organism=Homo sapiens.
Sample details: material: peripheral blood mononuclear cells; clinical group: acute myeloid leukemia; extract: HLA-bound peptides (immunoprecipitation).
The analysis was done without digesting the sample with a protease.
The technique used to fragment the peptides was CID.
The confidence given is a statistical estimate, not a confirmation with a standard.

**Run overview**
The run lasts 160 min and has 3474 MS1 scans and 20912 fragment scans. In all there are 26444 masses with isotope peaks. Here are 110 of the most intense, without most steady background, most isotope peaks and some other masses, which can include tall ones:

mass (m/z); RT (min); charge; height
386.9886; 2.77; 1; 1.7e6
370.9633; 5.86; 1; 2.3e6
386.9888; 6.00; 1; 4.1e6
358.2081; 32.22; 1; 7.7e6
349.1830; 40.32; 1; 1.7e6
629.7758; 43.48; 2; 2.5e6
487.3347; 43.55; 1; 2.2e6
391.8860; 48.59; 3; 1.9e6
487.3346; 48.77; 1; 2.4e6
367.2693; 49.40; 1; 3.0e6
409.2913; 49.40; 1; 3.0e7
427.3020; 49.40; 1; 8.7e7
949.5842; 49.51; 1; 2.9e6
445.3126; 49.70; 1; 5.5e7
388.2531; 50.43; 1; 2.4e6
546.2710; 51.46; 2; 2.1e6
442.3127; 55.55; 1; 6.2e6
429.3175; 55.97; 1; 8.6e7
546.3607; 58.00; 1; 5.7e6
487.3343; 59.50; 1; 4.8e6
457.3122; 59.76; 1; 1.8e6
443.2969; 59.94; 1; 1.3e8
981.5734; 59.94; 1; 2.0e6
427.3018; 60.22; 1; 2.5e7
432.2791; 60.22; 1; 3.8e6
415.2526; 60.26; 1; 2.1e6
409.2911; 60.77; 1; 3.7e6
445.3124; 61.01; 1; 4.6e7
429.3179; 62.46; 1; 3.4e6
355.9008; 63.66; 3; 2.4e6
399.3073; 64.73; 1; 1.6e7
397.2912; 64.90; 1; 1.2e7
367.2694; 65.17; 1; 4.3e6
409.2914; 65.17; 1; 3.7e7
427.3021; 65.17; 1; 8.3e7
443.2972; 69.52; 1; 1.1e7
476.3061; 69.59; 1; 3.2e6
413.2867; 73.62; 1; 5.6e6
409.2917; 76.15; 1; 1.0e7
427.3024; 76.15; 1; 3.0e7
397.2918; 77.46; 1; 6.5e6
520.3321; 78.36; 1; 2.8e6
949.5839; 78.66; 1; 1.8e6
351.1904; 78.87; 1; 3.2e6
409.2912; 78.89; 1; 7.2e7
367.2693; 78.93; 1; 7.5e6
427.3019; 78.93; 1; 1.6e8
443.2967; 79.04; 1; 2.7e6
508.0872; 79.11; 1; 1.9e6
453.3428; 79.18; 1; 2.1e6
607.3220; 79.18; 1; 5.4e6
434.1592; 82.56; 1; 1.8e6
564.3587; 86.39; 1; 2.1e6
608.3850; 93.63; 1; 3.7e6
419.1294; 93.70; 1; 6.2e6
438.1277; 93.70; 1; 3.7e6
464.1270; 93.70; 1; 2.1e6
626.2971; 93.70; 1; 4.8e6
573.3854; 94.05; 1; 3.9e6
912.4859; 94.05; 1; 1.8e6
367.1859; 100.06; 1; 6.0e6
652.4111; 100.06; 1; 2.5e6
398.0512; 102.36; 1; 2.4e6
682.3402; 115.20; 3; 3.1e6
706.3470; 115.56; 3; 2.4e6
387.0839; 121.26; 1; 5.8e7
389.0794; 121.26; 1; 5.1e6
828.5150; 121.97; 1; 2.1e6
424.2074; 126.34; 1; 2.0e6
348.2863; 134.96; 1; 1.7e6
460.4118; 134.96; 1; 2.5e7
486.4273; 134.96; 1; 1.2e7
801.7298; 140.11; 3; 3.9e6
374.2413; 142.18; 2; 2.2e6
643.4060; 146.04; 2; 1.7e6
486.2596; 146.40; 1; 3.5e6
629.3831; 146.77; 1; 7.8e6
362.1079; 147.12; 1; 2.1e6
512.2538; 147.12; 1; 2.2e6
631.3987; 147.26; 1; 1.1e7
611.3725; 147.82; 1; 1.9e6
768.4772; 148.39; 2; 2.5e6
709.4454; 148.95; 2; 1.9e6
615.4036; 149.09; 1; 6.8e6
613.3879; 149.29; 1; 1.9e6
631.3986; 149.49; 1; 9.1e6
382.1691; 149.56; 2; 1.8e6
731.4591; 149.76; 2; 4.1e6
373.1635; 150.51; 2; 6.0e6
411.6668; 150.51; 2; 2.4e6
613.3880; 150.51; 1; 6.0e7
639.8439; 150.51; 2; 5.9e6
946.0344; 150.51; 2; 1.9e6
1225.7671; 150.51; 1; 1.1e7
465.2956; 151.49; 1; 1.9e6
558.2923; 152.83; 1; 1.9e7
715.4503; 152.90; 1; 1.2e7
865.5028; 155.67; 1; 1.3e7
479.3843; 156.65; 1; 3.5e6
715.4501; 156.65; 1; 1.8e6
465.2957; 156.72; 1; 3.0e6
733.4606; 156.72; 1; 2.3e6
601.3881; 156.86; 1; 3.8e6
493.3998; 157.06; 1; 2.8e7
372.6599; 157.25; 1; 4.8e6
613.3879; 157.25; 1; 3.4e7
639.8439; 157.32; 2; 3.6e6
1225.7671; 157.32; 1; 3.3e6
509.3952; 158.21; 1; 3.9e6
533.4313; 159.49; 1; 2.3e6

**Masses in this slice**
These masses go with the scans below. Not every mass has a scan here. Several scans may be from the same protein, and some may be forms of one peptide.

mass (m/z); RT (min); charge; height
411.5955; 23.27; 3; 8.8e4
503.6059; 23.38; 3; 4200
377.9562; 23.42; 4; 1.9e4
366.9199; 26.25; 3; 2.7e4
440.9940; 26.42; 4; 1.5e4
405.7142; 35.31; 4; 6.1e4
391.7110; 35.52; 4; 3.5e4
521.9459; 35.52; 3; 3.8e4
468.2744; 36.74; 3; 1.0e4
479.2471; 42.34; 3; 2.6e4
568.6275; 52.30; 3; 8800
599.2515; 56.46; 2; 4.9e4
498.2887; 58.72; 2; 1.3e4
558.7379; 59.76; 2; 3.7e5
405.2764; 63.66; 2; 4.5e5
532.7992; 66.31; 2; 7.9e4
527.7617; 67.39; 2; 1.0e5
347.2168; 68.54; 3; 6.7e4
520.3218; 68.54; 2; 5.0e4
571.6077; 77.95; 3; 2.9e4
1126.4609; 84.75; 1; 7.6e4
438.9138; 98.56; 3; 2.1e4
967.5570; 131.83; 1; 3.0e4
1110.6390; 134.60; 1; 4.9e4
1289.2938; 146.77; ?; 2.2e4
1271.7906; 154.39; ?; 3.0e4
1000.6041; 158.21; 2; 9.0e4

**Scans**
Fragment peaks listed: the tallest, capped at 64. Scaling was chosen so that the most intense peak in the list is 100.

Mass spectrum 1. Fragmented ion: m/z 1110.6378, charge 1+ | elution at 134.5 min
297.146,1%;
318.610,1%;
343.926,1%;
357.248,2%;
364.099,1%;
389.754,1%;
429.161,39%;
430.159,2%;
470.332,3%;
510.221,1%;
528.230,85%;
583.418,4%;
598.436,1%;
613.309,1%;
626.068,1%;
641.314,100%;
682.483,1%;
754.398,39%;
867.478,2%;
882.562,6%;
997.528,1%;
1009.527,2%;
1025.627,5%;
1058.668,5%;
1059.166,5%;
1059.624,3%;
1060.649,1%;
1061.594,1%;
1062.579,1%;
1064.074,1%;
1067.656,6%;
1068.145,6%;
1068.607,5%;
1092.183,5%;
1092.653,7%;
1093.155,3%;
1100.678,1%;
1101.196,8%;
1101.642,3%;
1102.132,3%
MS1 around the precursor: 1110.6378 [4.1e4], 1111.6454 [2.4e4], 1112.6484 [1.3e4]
Fragment ions: 357.248: y3 +LPK, 470.332: y4 +I, 583.418: y5 +I, 682.483: y6 +V, 882.562: y8 +AE, 429.161: b4, 528.230: b5 +V, 641.314: b6 +I, 754.398: b7 +I, 867.478: b8 +L, 510.221: b5-H2O
Assignment: [Acetyl]-ADAEVIILPK, probability 99%

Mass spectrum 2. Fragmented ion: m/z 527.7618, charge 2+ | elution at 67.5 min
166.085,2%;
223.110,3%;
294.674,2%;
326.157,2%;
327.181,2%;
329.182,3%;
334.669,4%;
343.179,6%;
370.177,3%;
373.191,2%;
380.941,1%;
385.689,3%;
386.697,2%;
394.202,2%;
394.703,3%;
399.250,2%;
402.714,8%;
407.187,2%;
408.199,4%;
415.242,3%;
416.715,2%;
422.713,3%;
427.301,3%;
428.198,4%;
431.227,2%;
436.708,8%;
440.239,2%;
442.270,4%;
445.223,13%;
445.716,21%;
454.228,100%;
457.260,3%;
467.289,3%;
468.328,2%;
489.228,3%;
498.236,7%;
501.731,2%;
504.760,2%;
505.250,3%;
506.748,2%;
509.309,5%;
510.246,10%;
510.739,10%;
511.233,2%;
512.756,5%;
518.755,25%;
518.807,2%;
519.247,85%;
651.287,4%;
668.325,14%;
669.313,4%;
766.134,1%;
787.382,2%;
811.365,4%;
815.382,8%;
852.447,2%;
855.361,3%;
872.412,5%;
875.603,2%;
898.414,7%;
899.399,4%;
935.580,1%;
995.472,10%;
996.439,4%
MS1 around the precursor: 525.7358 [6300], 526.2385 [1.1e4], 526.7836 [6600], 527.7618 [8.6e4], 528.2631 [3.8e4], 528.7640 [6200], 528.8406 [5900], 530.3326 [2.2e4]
Fragment ions: 166.085: y1 +F, 223.110: y2 +G, 370.177: y3 +F, 898.414: y9, 457.260: b4, 343.179: b7^2 +GGN, 416.715: b8^2 +F, 445.223: b9^2 +G, 440.239: b4-NH3, 668.325: b7-NH3, 334.669: b7-NH3^2, 815.382: b8-NH3, 408.199: b8-NH3^2, 872.412: b9-NH3, 436.708: b9-NH3^2, 518.755: prec-H2O^2, 519.247: prec-NH3^2
Assignment: RSGRGGNFGF, probability 98%

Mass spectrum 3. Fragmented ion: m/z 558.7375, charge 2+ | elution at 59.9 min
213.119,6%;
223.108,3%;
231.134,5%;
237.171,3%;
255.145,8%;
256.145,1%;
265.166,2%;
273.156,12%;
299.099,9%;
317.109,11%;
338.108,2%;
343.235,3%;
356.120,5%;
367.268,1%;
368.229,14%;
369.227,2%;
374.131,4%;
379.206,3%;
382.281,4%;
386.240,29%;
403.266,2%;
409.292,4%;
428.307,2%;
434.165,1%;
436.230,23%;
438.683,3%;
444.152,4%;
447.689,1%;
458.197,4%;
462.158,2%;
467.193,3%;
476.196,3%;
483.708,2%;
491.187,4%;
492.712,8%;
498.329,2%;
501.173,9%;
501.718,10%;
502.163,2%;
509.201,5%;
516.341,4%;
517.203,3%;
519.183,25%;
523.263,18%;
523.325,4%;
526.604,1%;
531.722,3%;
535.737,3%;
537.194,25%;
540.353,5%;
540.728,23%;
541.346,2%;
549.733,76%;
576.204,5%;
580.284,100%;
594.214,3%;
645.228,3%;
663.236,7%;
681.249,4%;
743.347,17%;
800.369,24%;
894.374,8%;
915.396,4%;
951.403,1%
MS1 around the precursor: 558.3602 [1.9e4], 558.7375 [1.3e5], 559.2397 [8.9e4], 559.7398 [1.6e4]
Fragment ions: 223.108: y2 +GF, 379.206: y3 +R, 436.230: y4 +G, 523.263: y5 +S, 580.284: y6 +G, 743.347: y7 +Y, 800.369: y8 +G, 915.396: y9 +D, 458.197: y9^2, 501.718: y10^2 +S, 317.109: b4, 374.131: b5 +G, 537.194: b6 +Y, 594.214: b7 +G, 681.249: b8 +S, 894.374: b10 +GR, 447.689: b10^2, 476.196: b11^2 +G, 492.712: y10-H2O^2, 299.099: b4-H2O, 356.120: b5-H2O, 519.183: b6-H2O, 576.204: b7-H2O, 663.236: b8-H2O, 438.683: b10-H2O^2, 467.193: b11-H2O^2, 509.201: a6, 549.733: prec-H2O^2
Assignment: GGSDGYGSGRGF, probability 99%

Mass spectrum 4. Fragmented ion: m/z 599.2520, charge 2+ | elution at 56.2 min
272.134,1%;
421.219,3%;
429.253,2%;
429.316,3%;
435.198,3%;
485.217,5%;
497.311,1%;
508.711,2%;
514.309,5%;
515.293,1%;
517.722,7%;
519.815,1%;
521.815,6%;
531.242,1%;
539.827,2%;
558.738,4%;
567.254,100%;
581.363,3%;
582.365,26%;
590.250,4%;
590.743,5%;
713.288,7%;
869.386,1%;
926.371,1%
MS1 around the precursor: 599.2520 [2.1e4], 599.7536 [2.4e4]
Fragment ions: 485.217: y3 +RM[Oxidation]Y, 926.371: y6 +YYD, 272.134: b2 +RD, 435.198: b3 +Y, 713.288: b5 +YD, 869.386: b6 +R, 508.711: b7^2 +M[Oxidation], 421.219: y3-CH4SO, 567.254: prec-CH4SO^2, 590.250: prec-H2O^2, 590.743: prec-NH3^2
Assignment: RDYYDRM[Oxidation]Y, probability 90%

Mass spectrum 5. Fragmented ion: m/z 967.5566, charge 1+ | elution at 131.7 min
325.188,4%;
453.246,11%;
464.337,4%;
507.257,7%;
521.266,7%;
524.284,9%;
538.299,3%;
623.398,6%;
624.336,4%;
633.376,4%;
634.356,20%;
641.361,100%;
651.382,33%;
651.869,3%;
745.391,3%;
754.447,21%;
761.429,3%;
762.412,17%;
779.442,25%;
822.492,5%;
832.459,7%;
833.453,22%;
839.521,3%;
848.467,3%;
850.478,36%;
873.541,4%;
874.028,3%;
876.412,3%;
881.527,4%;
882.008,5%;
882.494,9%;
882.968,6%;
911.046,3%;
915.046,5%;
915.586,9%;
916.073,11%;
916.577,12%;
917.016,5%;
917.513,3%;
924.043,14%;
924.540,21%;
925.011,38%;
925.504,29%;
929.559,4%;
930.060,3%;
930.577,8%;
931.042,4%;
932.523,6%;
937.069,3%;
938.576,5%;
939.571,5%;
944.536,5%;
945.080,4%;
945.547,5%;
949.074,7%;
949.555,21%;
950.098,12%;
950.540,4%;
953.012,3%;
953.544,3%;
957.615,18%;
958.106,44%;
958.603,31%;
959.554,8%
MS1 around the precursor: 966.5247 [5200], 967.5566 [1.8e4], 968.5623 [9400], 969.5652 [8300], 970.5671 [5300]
Fragment ions: 641.361: y6, 754.447: y7 +L, 538.299: b6, 651.382: b7 +I, 779.442: b8 +Q, 850.478: b9 +A, 624.336: y6-NH3, 633.376: b7-H2O, 634.356: b7-NH3, 761.429: b8-H2O, 762.412: b8-NH3, 833.453: b9-NH3, 949.555: prec-H2O, 950.540: prec-NH3, 325.188: int. LPN, 453.246: int. PNIQ, 524.284: int. PNIQA
Assignment: GGVLPNIQAV, probability 95%

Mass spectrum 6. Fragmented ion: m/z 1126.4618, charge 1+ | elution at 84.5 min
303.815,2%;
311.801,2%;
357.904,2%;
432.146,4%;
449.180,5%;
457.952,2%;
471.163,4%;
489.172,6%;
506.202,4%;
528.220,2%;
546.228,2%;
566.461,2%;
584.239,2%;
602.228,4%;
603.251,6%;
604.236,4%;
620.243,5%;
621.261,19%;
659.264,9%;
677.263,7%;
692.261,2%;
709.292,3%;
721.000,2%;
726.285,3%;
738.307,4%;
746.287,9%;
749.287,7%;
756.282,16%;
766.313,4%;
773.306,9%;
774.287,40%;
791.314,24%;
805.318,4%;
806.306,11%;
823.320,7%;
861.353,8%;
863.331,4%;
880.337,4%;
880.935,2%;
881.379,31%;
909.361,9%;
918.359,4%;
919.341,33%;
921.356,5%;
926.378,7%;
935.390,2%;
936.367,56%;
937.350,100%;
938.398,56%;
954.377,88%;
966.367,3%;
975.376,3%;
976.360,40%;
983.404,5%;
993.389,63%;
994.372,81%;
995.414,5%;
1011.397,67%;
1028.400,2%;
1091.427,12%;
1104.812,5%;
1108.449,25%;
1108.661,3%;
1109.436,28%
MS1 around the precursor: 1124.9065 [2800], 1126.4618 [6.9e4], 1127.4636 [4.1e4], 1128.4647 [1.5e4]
Fragment ions: 621.261: y7, 881.379: y9 +PY, 938.398: y10 +G, 995.414: y11 +G, 506.202: b5, 620.243: b7 +GG, 677.263: b8 +G, 791.314: b9 +N, 954.377: b10 +Y, 1011.397: b11 +G, 604.236: y7-NH3, 659.264: b8-H2O, 773.306: b9-H2O, 774.287: b9-NH3, 936.367: b10-H2O, 937.350: b10-NH3, 993.389: b11-H2O, 994.372: b11-NH3, 926.378: a10, 983.404: a11, 1108.449: prec-H2O, 1109.436: prec-NH3, 546.228: int. PYGGGN
Assignment: MGGPYGGGNYGP, probability 99%

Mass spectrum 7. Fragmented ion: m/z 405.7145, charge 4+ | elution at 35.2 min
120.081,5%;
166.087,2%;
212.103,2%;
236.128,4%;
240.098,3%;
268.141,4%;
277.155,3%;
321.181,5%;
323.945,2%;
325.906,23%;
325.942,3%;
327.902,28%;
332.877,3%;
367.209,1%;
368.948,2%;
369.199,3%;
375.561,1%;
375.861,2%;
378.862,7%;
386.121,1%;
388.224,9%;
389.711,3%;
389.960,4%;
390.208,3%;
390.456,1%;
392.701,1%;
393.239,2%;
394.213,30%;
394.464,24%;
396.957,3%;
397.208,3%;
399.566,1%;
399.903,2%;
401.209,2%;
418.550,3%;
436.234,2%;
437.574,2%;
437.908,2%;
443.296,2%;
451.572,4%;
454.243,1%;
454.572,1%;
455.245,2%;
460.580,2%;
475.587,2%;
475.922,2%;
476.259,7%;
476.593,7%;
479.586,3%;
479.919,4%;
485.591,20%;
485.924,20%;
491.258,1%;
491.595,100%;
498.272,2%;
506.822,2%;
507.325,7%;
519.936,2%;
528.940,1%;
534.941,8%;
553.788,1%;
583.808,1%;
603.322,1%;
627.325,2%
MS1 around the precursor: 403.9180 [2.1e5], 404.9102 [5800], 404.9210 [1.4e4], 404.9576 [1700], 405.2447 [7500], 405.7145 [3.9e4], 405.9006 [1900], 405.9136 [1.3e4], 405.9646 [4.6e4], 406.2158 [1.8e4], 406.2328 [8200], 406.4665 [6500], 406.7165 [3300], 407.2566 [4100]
Fragment ions: 166.087: y1 +F, 498.272: y9^2, 583.808: y11^2 +GN, 627.325: y12^2 +S, 418.550: y12^3, 451.572: y13^3 +V, 268.141: b2 +[Gln->pyro-Glu]-QR, 367.209: b3 +V, 454.243: b4 +S, 375.861: b10^3, 437.574: b12^3 +GK, 485.591: b14^3 +SG, 436.234: b4-H2O, 401.209: prec-H2O^4, 120.081: F immonium, 437.908: b12^3 M+1, 485.924: b14^3 M+1
Assignment: [Gln->pyro-Glu]-QRVSGNTSRRGKSGF, probability 90%

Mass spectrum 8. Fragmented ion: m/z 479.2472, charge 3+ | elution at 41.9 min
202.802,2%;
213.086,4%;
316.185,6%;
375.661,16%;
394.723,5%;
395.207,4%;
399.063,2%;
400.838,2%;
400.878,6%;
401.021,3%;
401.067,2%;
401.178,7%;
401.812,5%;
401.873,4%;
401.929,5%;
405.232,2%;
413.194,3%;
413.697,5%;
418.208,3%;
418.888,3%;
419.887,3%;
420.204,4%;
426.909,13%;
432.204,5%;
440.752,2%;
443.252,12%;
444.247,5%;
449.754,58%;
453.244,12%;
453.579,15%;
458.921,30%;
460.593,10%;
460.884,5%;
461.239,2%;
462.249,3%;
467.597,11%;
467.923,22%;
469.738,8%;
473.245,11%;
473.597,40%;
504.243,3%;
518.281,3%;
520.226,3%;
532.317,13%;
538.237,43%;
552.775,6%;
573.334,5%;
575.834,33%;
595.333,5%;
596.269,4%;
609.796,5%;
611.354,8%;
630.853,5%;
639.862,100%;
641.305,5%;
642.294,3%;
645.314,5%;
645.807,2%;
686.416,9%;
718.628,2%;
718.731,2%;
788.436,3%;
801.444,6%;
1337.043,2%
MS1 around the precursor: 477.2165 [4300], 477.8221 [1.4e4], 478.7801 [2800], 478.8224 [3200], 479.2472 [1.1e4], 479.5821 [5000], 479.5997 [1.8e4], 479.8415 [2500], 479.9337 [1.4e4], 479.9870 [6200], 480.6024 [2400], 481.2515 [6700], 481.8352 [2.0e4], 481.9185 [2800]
Fragment ions: 573.334: y5, 686.416: y6 +L, 801.444: y7 +D, 449.754: y8^2 +P, 518.281: y9^2 +H, 401.178: b3 +RED, 538.237: b4 +H, 375.661: b6^2 +PD, 432.204: b7^2 +L, 552.775: b9^2 +IQ, 609.796: b10^2 +N, 645.314: b11^2 +A, 440.752: y8-H2O^2, 520.226: b4-H2O, 473.245: prec-H2O^3
Assignment: REDHPDLIQNAK, probability 99%

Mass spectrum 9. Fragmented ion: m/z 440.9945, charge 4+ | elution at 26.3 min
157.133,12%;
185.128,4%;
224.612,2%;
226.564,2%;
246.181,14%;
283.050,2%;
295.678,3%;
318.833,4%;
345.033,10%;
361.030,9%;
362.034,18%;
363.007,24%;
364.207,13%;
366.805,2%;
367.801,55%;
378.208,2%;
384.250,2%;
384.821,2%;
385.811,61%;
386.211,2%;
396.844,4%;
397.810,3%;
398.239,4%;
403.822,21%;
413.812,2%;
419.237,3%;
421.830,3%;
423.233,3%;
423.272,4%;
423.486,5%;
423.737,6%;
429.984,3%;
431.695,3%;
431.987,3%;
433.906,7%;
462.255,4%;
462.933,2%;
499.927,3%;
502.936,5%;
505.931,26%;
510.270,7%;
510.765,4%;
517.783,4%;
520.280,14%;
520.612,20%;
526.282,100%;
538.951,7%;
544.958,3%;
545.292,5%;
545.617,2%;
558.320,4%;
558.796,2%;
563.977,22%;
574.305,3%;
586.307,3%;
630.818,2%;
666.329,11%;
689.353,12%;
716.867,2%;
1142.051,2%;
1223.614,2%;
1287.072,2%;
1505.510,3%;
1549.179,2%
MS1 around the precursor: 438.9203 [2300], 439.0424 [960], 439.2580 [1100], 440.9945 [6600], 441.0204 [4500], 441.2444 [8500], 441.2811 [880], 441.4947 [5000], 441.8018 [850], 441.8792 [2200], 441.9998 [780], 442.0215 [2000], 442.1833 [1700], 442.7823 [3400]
Fragment ions: 246.181: y2 +VK, 462.255: y4 +SE, 295.678: y5^2 +K, 364.207: y6^2 +H, 574.305: y9^2 +KYE, 689.353: y11^2 +TE, 526.282: y13^3 +AK, 563.977: y14^3 +L, 423.233: y14^4, 185.128: b2 +AL, 517.783: b9^2, 586.307: b10^2 +H, 433.906: b11^3 +K, 505.931: b13^3 +SE, 538.951: b14^3 +V, 157.133: a2, 423.486: y14^4 M+1, 423.737: y14^4 M+2
Assignment: ALAKTEKYEHKSEVK, probability 99%

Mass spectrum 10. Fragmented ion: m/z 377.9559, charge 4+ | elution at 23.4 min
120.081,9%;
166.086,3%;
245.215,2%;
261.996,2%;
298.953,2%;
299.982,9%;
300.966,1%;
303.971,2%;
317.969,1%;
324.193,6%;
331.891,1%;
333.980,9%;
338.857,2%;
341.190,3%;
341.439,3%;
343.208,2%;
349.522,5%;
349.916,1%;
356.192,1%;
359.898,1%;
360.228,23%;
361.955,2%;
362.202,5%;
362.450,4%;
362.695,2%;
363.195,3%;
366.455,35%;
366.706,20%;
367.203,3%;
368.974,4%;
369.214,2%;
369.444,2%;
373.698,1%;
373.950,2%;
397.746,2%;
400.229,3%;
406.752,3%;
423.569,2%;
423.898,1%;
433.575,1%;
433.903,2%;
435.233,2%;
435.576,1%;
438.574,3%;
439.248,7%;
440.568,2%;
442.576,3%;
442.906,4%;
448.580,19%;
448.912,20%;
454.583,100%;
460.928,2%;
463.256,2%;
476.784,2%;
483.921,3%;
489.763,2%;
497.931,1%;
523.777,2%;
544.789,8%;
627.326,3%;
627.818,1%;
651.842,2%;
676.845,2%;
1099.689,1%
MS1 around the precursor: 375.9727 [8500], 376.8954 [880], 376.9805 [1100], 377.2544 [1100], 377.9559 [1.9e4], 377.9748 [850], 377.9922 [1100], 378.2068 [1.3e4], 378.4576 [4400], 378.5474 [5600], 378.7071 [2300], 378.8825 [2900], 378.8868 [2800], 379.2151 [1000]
Relative to scan 7, this peptide measures about 111.03 Da lighter. Shared peaks include scan 7's y1 and y12^2. Shifted by that mass, divided by the ion's charge: that scan's b4 to 343.208 (b3 here), b10^3 to 338.857 (b9^3 here), b14^3 to 448.580 (b13^3 here).
Fragment ions: 166.086: y1 +F, 627.326: y12^2, 676.845: y13^2 +V, 343.208: b3 +RVS, 400.229: b4 +G, 338.857: b9^3, 448.580: b13^3, 489.763: y9-NH3^2, 120.081: b2-NH3^2, 373.698: prec-NH3^4, 373.950: prec-NH3^4 M+1, 448.912: b13^3 M+1
Assignment: RVSGNTSRRGKSGF, probability 90%

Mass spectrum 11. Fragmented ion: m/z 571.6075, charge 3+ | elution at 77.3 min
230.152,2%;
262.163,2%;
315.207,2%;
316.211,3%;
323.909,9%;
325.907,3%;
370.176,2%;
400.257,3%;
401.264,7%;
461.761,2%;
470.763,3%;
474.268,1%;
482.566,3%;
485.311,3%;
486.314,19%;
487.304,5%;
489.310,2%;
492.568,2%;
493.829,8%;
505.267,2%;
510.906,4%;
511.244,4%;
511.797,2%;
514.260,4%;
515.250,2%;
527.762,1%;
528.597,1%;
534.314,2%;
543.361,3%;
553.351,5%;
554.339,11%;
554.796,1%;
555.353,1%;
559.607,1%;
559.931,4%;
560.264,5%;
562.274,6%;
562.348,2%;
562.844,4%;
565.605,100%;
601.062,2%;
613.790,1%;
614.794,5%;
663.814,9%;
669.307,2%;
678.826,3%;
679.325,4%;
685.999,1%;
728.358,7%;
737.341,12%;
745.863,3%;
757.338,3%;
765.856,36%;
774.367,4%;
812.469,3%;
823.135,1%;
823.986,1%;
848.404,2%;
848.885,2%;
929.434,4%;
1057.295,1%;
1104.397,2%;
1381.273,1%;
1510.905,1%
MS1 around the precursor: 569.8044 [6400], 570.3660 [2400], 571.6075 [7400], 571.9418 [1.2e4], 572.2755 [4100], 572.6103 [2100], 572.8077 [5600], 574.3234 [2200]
Relative to scan 2, this peptide measures about 658.29 Da heavier. Shared peaks include scan 2's y3. Shifted by that mass, divided by the ion's charge: scan 2's b8^2 to 745.863 (b14^2 here), b9^2 to 774.367 (b15^2 here).
Fragment ions: 370.176: y3 +FGF, 527.762: y10^2, 614.794: y12^2 +SS, 678.826: y13^2 +Q, 728.358: y14^2 +V, 745.863: b14^2, 774.367: b15^2 +G, 737.341: y7-NH3, 562.274: y11-H2O^2, 663.814: b13-NH3^2, 765.856: b15-NH3^2, 565.605: prec-H2O^3, 679.325: y13^2 M+1
Assignment: QEVQSSRSGRGGNFGF, probability 90%

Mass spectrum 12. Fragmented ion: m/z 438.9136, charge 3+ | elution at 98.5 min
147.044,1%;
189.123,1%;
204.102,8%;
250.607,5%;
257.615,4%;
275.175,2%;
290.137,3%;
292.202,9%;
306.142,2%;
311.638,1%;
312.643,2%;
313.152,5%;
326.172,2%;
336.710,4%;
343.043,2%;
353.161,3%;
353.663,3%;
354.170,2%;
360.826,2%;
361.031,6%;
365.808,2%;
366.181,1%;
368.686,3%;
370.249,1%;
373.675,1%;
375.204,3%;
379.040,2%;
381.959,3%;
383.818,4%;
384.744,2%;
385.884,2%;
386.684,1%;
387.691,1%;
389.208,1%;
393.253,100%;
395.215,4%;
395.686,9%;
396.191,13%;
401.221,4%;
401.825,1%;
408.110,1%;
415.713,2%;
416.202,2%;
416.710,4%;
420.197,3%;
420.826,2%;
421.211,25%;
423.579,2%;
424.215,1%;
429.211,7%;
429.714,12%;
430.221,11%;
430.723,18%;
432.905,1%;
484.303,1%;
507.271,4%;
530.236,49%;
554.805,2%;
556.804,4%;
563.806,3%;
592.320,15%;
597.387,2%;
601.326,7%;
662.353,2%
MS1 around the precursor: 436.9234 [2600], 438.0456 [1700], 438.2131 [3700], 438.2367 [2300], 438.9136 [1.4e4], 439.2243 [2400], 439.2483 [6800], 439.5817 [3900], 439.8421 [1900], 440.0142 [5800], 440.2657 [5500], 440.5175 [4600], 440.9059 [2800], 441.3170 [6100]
Fragment ions: 189.123: y2 +GL, 393.253: y7^2, 530.236: b4, 507.271: b8^2, 563.806: b9^2 +I, 592.320: b10^2 +G, 384.744: y7-NH3^2, 554.805: b9-H2O^2
Assignment: [Gln->pyro-Glu]-QRFDARQKIGL, probability 90%

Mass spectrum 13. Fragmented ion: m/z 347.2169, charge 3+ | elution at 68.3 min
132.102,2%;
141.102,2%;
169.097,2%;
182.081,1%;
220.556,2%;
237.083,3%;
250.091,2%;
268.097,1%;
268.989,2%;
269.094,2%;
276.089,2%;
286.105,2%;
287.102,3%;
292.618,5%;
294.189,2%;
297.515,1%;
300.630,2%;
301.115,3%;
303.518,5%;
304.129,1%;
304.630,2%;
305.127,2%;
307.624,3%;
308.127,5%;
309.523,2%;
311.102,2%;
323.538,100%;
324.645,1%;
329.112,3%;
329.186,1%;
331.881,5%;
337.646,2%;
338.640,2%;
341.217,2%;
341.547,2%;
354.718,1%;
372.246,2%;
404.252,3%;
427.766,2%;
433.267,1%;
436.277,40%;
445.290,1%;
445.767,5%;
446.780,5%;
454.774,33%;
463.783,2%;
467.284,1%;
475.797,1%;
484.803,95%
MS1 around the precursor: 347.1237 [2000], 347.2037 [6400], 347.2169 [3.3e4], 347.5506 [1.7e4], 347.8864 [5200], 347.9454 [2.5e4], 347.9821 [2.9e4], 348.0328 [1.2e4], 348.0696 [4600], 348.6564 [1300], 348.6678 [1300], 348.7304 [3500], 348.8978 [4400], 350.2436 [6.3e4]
Fragment ions: 132.102: y1 +L, 372.246: y6^2, 436.277: y7^2 +Q, 484.803: y8^2 +P, 323.538: y8^3, 169.097: b2 +AP, 354.718: b6^2, 404.252: b7^2 +V, 454.774: b8^2 +T, 427.766: y7-NH3^2, 475.797: y8-H2O^2, 445.767: b8-H2O^2, 141.102: a2, 341.217: prec-H2O^3
Assignment: APQRVRVTL, probability 99%

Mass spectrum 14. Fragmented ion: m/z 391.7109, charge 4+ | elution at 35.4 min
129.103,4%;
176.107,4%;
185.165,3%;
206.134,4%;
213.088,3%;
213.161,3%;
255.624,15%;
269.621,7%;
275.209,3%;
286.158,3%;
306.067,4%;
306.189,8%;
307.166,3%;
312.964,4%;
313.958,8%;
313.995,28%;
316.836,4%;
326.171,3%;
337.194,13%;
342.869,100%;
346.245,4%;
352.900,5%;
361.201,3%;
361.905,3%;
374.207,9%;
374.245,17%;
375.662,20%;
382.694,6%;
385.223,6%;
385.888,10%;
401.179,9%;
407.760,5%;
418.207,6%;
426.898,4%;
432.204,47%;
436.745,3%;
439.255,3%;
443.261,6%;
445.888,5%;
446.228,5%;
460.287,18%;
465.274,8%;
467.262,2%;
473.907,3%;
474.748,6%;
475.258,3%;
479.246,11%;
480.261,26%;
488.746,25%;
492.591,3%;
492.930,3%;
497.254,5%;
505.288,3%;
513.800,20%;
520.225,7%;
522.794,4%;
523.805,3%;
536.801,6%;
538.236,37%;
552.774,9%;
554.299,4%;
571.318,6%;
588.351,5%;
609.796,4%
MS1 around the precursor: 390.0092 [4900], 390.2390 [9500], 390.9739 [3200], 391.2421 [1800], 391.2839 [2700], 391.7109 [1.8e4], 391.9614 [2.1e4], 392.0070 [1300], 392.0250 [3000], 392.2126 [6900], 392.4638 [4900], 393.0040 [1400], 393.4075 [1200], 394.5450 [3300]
Against scan 8, this peptide measures about 128.09 Da heavier. Shared peaks include scan 8's b3, b4, b6^2, b7^2, b9^2 and b10^2. Moved by the same mass, divided by the ion's charge: that scan's y8^2 to 513.800 (y9^2 here).
Fragment ions: 275.209: y2 +KK, 346.245: y3 +A, 460.287: y4 +N, 588.351: y5 +Q, 407.760: y7^2 +LI, 465.274: y8^2 +D, 513.800: y9^2 +P, 342.869: y9^3, 426.898: y11^3 +DH, 401.179: b3 +RED, 538.236: b4 +H, 269.621: b4^2, 375.662: b6^2 +PD, 432.204: b7^2 +L, 488.746: b8^2 +I, 552.774: b9^2 +Q, 609.796: b10^2 +N, 129.103: y1-H2O, 443.261: y4-NH3, 571.318: y5-NH3, 505.288: y9-NH3^2, 520.225: b4-H2O, 213.088: int. PD, 326.171: int. PDL, 439.255: int. PDLI
Assignment: REDHPDLIQNAKK, probability 99%

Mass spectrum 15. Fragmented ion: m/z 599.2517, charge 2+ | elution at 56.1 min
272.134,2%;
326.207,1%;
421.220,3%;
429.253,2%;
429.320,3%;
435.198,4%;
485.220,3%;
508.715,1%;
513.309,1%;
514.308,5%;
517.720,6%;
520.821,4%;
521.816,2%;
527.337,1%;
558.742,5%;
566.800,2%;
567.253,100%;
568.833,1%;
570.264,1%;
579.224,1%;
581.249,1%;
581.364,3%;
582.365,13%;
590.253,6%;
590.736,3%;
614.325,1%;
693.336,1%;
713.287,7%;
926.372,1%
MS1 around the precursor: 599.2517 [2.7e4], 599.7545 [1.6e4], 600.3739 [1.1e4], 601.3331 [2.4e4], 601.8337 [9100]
Same precursor as scan 4 and at about the same time. The peaks in common include scan 4's b2, b3, b5, b7^2, y3 and y6.
Fragment ions: 485.220: y3 +RM[Oxidation]Y, 926.372: y6 +YYD, 272.134: b2 +RD, 435.198: b3 +Y, 713.287: b5 +YD, 508.715: b7^2 +RM[Oxidation], 421.220: y3-CH4SO, 567.253: prec-CH4SO^2, 590.253: prec-H2O^2, 590.736: prec-NH3^2
Assignment: RDYYDRM[Oxidation]Y, probability 98%

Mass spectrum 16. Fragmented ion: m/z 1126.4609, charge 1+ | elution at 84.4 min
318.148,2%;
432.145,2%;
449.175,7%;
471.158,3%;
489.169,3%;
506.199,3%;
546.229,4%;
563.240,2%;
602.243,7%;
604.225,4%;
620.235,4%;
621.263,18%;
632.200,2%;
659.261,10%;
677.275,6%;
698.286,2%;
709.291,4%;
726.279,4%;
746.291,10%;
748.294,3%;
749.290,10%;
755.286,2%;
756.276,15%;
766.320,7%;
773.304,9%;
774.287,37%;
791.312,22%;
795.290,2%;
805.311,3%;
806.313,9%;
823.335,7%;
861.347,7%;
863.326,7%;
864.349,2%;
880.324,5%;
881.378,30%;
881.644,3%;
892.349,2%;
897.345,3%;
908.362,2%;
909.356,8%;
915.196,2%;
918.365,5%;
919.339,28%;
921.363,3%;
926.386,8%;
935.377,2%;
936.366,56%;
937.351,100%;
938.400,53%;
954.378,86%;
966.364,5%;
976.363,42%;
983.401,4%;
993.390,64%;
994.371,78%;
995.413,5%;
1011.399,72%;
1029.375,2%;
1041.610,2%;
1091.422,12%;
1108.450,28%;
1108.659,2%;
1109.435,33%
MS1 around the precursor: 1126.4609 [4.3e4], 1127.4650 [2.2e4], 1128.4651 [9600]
Same precursor as scan 6 and at about the same time. Recurring here: scan 6's b8, b9, b10, b11, y7, y9, y10 and y11.
Fragment ions: 621.263: y7, 881.378: y9 +PY, 938.400: y10 +G, 995.413: y11 +G, 677.275: b8, 791.312: b9 +N, 954.378: b10 +Y, 1011.399: b11 +G, 864.349: y9-NH3, 602.243: b7-H2O, 659.261: b8-H2O, 773.304: b9-H2O, 774.287: b9-NH3, 936.366: b10-H2O, 937.351: b10-NH3, 993.390: b11-H2O, 994.371: b11-NH3, 926.386: a10, 983.401: a11, 1108.450: prec-H2O, 1109.435: prec-NH3, 546.229: int. PYGGGN
Assignment: MGGPYGGGNYGP, probability 99%

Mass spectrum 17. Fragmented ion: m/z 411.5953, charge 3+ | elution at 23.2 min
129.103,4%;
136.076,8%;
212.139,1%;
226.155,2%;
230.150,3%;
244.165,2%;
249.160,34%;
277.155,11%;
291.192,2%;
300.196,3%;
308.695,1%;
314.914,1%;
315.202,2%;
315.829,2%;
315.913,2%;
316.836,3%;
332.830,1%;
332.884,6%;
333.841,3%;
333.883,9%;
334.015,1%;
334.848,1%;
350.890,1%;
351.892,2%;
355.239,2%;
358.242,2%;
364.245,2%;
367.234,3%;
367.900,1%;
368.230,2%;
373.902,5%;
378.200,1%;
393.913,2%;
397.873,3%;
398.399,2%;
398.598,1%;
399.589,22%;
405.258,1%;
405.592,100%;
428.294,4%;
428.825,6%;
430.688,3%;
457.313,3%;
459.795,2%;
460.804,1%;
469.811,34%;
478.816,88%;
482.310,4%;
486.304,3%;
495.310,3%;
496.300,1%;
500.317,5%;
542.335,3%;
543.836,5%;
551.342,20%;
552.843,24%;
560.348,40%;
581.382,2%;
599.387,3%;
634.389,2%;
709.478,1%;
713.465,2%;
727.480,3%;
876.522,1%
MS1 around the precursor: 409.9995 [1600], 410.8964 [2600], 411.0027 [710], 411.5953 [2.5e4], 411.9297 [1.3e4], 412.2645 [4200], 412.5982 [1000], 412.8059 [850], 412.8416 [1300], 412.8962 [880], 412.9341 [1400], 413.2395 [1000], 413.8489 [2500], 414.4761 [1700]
Fragment ions: 244.165: y2 +PK, 315.202: y3 +A, 500.317: y5 +GK, 599.387: y6 +V, 300.196: y6^2, 727.480: y7 +K, 364.245: y7^2, 428.294: y8^2 +K, 478.816: y9^2 +T, 560.348: y10^2 +Y, 373.902: y10^3, 277.155: b2 +LY, 378.200: b3 +T, 634.389: b5 +KK, 367.234: b6^2 +V, 459.795: b8^2 +GK, 495.310: b9^2 +A, 543.836: b10^2 +P, 129.103: y1-H2O, 226.155: y2-H2O, 469.811: y9-H2O^2, 551.342: y10-H2O^2, 308.695: b5-H2O^2, 486.304: b9-H2O^2, 249.160: a2, 405.592: prec-H2O^3, 212.139: int. TK-H2O, 230.150: int. TK, 358.242: int. TKK, 457.313: int. TKKV, 136.076: Y immonium
Assignment: LYTKKVGKAPK, probability 99%

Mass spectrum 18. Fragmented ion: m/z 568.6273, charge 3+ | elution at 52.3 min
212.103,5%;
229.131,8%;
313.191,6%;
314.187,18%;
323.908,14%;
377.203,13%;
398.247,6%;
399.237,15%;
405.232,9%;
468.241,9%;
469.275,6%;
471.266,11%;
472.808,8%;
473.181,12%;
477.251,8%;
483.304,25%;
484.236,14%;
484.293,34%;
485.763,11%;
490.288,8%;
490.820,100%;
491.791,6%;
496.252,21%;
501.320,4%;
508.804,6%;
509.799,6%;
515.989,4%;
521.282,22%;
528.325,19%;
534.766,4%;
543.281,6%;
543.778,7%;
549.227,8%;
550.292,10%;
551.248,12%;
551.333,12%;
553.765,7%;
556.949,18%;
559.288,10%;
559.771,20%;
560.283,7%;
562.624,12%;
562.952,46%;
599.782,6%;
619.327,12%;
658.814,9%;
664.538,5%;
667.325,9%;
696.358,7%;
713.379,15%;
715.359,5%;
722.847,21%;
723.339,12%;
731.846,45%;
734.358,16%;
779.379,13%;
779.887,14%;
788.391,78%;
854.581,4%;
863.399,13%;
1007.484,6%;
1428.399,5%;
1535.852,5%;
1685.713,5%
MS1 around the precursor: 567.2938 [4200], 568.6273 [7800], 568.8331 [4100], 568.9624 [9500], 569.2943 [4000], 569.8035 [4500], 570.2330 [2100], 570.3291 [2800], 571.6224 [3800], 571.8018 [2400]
Fragment ions: 377.203: y3 +TEK, 490.288: y4 +I, 619.327: y5 +E, 734.358: y6 +D, 863.399: y7 +E, 496.252: y8^2 +K, 553.765: y9^2 +D, 667.325: y11^2 +QV, 731.846: y12^2 +E, 788.391: y13^2 +I, 713.379: b6, 485.763: b8^2 +KE, 543.281: b9^2 +D, 779.379: b13^2, 658.814: y11-NH3^2, 722.847: y12-H2O^2, 723.339: y12-NH3^2, 779.887: y13-NH3^2, 696.358: b6-NH3, 477.251: b8-NH3^2, 534.766: b9-NH3^2, 562.624: prec-H2O^3, 562.952: prec-NH3^3, 543.778: b9^2 M+1
Assignment: KIEQVDKEDEITEK, probability 99%

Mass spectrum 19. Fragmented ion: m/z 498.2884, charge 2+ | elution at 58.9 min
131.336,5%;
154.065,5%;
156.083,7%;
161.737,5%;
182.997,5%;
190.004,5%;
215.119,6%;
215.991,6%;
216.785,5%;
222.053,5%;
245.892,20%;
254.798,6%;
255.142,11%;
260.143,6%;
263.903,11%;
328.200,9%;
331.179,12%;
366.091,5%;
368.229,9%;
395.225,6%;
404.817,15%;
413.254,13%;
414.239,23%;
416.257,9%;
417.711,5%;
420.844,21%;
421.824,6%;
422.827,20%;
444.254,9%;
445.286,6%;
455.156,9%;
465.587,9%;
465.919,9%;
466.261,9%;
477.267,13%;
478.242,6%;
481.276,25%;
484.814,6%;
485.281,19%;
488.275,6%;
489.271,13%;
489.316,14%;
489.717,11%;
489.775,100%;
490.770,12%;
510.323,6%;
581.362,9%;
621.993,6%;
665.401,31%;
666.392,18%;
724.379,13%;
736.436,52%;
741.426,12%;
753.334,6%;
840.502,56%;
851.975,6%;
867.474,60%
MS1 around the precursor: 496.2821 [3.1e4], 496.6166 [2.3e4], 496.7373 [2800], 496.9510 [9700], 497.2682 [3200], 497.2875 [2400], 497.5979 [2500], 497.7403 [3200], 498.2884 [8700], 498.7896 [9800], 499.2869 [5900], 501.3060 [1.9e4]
Fragment ions: 255.142: y2 +VH, 368.229: y3 +L, 665.401: y6 +PTV, 736.436: y7 +A, 867.474: y8 +M, 260.143: b2 +KM, 331.179: b3 +A, 741.426: b7, 840.502: b8 +V, 489.775: prec-NH3^2
Assignment: KMAPTVLVH, probability 99%

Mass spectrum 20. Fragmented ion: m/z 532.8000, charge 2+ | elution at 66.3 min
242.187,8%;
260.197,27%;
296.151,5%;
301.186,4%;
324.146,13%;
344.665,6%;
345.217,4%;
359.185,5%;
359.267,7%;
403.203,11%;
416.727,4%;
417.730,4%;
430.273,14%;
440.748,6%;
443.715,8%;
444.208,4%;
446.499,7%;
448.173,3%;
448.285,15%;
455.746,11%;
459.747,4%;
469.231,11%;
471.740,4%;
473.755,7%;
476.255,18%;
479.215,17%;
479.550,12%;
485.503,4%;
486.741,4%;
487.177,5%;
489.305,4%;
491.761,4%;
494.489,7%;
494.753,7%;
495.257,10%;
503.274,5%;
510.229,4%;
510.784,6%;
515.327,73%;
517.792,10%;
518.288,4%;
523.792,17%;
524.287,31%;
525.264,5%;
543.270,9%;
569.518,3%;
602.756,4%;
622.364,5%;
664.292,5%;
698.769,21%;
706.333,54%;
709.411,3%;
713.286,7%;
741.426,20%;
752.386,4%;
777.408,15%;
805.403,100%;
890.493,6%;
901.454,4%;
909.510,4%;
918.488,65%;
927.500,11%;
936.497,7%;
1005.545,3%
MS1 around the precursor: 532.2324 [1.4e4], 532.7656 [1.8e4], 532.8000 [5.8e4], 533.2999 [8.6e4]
Fragment ions: 260.197: y2 +LK, 359.267: y3 +V, 359.185: b3 +RMA, 543.270: b5 +PS, 706.333: b6 +Y, 805.403: b7 +V, 403.203: b7^2, 918.488: b8 +L, 459.747: b8^2, 242.187: y2-H2O, 890.493: y8-H2O, 525.264: b5-H2O, 344.665: b6-H2O^2, 901.454: b8-NH3, 777.408: a7, 523.792: prec-H2O^2, 524.287: prec-NH3^2
Assignment: RMAPSYVLK, probability 99%

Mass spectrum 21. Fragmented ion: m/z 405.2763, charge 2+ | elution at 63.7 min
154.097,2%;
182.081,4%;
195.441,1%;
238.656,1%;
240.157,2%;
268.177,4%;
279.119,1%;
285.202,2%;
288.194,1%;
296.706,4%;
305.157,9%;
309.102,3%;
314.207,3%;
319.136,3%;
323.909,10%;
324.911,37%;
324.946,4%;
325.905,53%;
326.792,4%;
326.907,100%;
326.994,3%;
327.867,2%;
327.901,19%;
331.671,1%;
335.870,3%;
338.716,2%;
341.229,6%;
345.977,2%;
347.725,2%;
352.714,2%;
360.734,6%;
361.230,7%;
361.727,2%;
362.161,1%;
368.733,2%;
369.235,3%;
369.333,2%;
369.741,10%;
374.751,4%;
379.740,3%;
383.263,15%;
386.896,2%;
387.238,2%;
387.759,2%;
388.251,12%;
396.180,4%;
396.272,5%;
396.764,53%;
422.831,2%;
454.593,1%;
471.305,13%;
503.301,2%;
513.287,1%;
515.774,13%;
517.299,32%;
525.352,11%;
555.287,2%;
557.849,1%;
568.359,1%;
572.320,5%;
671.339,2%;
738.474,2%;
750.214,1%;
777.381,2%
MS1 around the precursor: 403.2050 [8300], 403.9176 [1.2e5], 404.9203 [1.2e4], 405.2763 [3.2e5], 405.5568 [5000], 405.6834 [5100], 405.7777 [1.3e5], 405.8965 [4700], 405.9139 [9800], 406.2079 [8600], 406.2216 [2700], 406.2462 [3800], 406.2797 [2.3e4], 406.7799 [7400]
Fragment ions: nothing assigned
Assignment: unknown

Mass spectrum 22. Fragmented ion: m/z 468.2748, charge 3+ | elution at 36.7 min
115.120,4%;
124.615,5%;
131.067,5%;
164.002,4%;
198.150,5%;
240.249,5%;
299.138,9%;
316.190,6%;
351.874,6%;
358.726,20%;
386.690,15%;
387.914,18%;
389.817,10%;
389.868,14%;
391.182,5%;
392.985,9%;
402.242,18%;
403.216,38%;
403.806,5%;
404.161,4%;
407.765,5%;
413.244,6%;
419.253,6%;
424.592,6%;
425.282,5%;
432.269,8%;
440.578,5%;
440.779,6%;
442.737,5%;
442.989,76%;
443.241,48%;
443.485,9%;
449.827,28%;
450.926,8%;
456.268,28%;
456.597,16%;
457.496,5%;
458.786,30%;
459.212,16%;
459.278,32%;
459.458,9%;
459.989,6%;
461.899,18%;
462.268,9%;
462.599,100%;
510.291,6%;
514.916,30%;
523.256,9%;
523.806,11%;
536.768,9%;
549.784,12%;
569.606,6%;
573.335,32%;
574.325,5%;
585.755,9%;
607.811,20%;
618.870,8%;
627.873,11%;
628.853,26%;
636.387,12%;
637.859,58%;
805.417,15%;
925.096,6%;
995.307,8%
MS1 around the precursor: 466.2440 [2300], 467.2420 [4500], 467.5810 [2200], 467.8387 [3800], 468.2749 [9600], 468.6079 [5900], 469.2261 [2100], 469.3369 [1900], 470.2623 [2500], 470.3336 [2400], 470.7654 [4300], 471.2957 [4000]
Fragment ions: 523.256: y5, 805.417: y8 +PGK, 403.216: y8^2, 523.806: y10^2 +KL, 573.335: y11^2 +V, 637.859: y12^2 +E, 440.779: b8^2, 628.853: y12-H2O^2, 432.269: b8-NH3^2, 618.870: b12-NH3^2, 462.268: prec-H2O^3, 462.599: prec-NH3^3
Assignment: KEVKLPGKGKSTM, probability 85%

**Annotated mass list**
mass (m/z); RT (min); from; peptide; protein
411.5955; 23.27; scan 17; LYTKKVGKAPK; RPL34
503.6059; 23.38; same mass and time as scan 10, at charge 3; RVSGNTSRRGKSGF; HNRNPC
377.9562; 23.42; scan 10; RVSGNTSRRGKSGF; HNRNPC
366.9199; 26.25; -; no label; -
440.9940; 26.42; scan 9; ALAKTEKYEHKSEVK; NOP58
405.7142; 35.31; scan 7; [Gln->pyro-Glu]-QRVSGNTSRRGKSGF; HNRNPC
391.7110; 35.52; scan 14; REDHPDLIQNAKK; UBTF
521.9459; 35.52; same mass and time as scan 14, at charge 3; REDHPDLIQNAKK; UBTF
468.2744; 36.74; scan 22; KEVKLPGKGKSTM; HP1BP3
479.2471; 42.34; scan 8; REDHPDLIQNAK; UBTF
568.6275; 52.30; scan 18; KIEQVDKEDEITEK; NOP58
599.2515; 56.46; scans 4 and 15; RDYYDRM[Oxidation]Y; HNRNPC
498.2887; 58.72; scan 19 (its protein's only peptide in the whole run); KMAPTVLVH; BCOR (rests on one peptide)
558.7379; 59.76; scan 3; GGSDGYGSGRGF; HNRNPA2B1
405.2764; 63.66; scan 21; no label; -
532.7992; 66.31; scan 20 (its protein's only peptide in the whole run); RMAPSYVLK; USP20 (rests on one peptide)
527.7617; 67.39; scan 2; RSGRGGNFGF; HNRNPA2B1
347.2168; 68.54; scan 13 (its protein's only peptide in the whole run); APQRVRVTL; ITGB7 (rests on one peptide)
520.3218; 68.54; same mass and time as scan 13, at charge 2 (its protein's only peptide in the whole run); APQRVRVTL; ITGB7 (rests on one peptide)
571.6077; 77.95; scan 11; QEVQSSRSGRGGNFGF; HNRNPA2B1
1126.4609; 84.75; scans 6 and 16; MGGPYGGGNYGP; HNRNPA2B1
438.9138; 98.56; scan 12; [Gln->pyro-Glu]-QRFDARQKIGL; POLDIP3
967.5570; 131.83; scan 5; GGVLPNIQAV; H2AC1 (or a close relative)
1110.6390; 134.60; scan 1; [Acetyl]-ADAEVIILPK; DKC1
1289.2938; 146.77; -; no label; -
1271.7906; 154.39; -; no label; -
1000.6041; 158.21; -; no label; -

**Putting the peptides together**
- Scans 2, 3, 6, 11 and 16: 4 peptides of Heterogeneous nuclear ribonucleoproteins A2/B1 (HNRNPA2B1, P22626). These scans cover residues 194-209, 229-240 and 327-338 of its 353 residues.
- Scans 4, 7, 10 and 15: 3 peptides of Heterogeneous nuclear ribonucleoproteins C1/C2 (HNRNPC, P07910). These scans cover residues 130-137 and 159-173 of its 306 residues.
- Scans 8 and 14: 2 peptides of Nucleolar transcription factor 1 (UBTF, P17480). These scans cover residues 180-192 of its 764 residues.
- Scans 9 and 18: 2 peptides of Nucleolar protein 58 (NOP58, Q9Y2X3). These scans cover residues 412-426 and 444-457 of its 529 residues.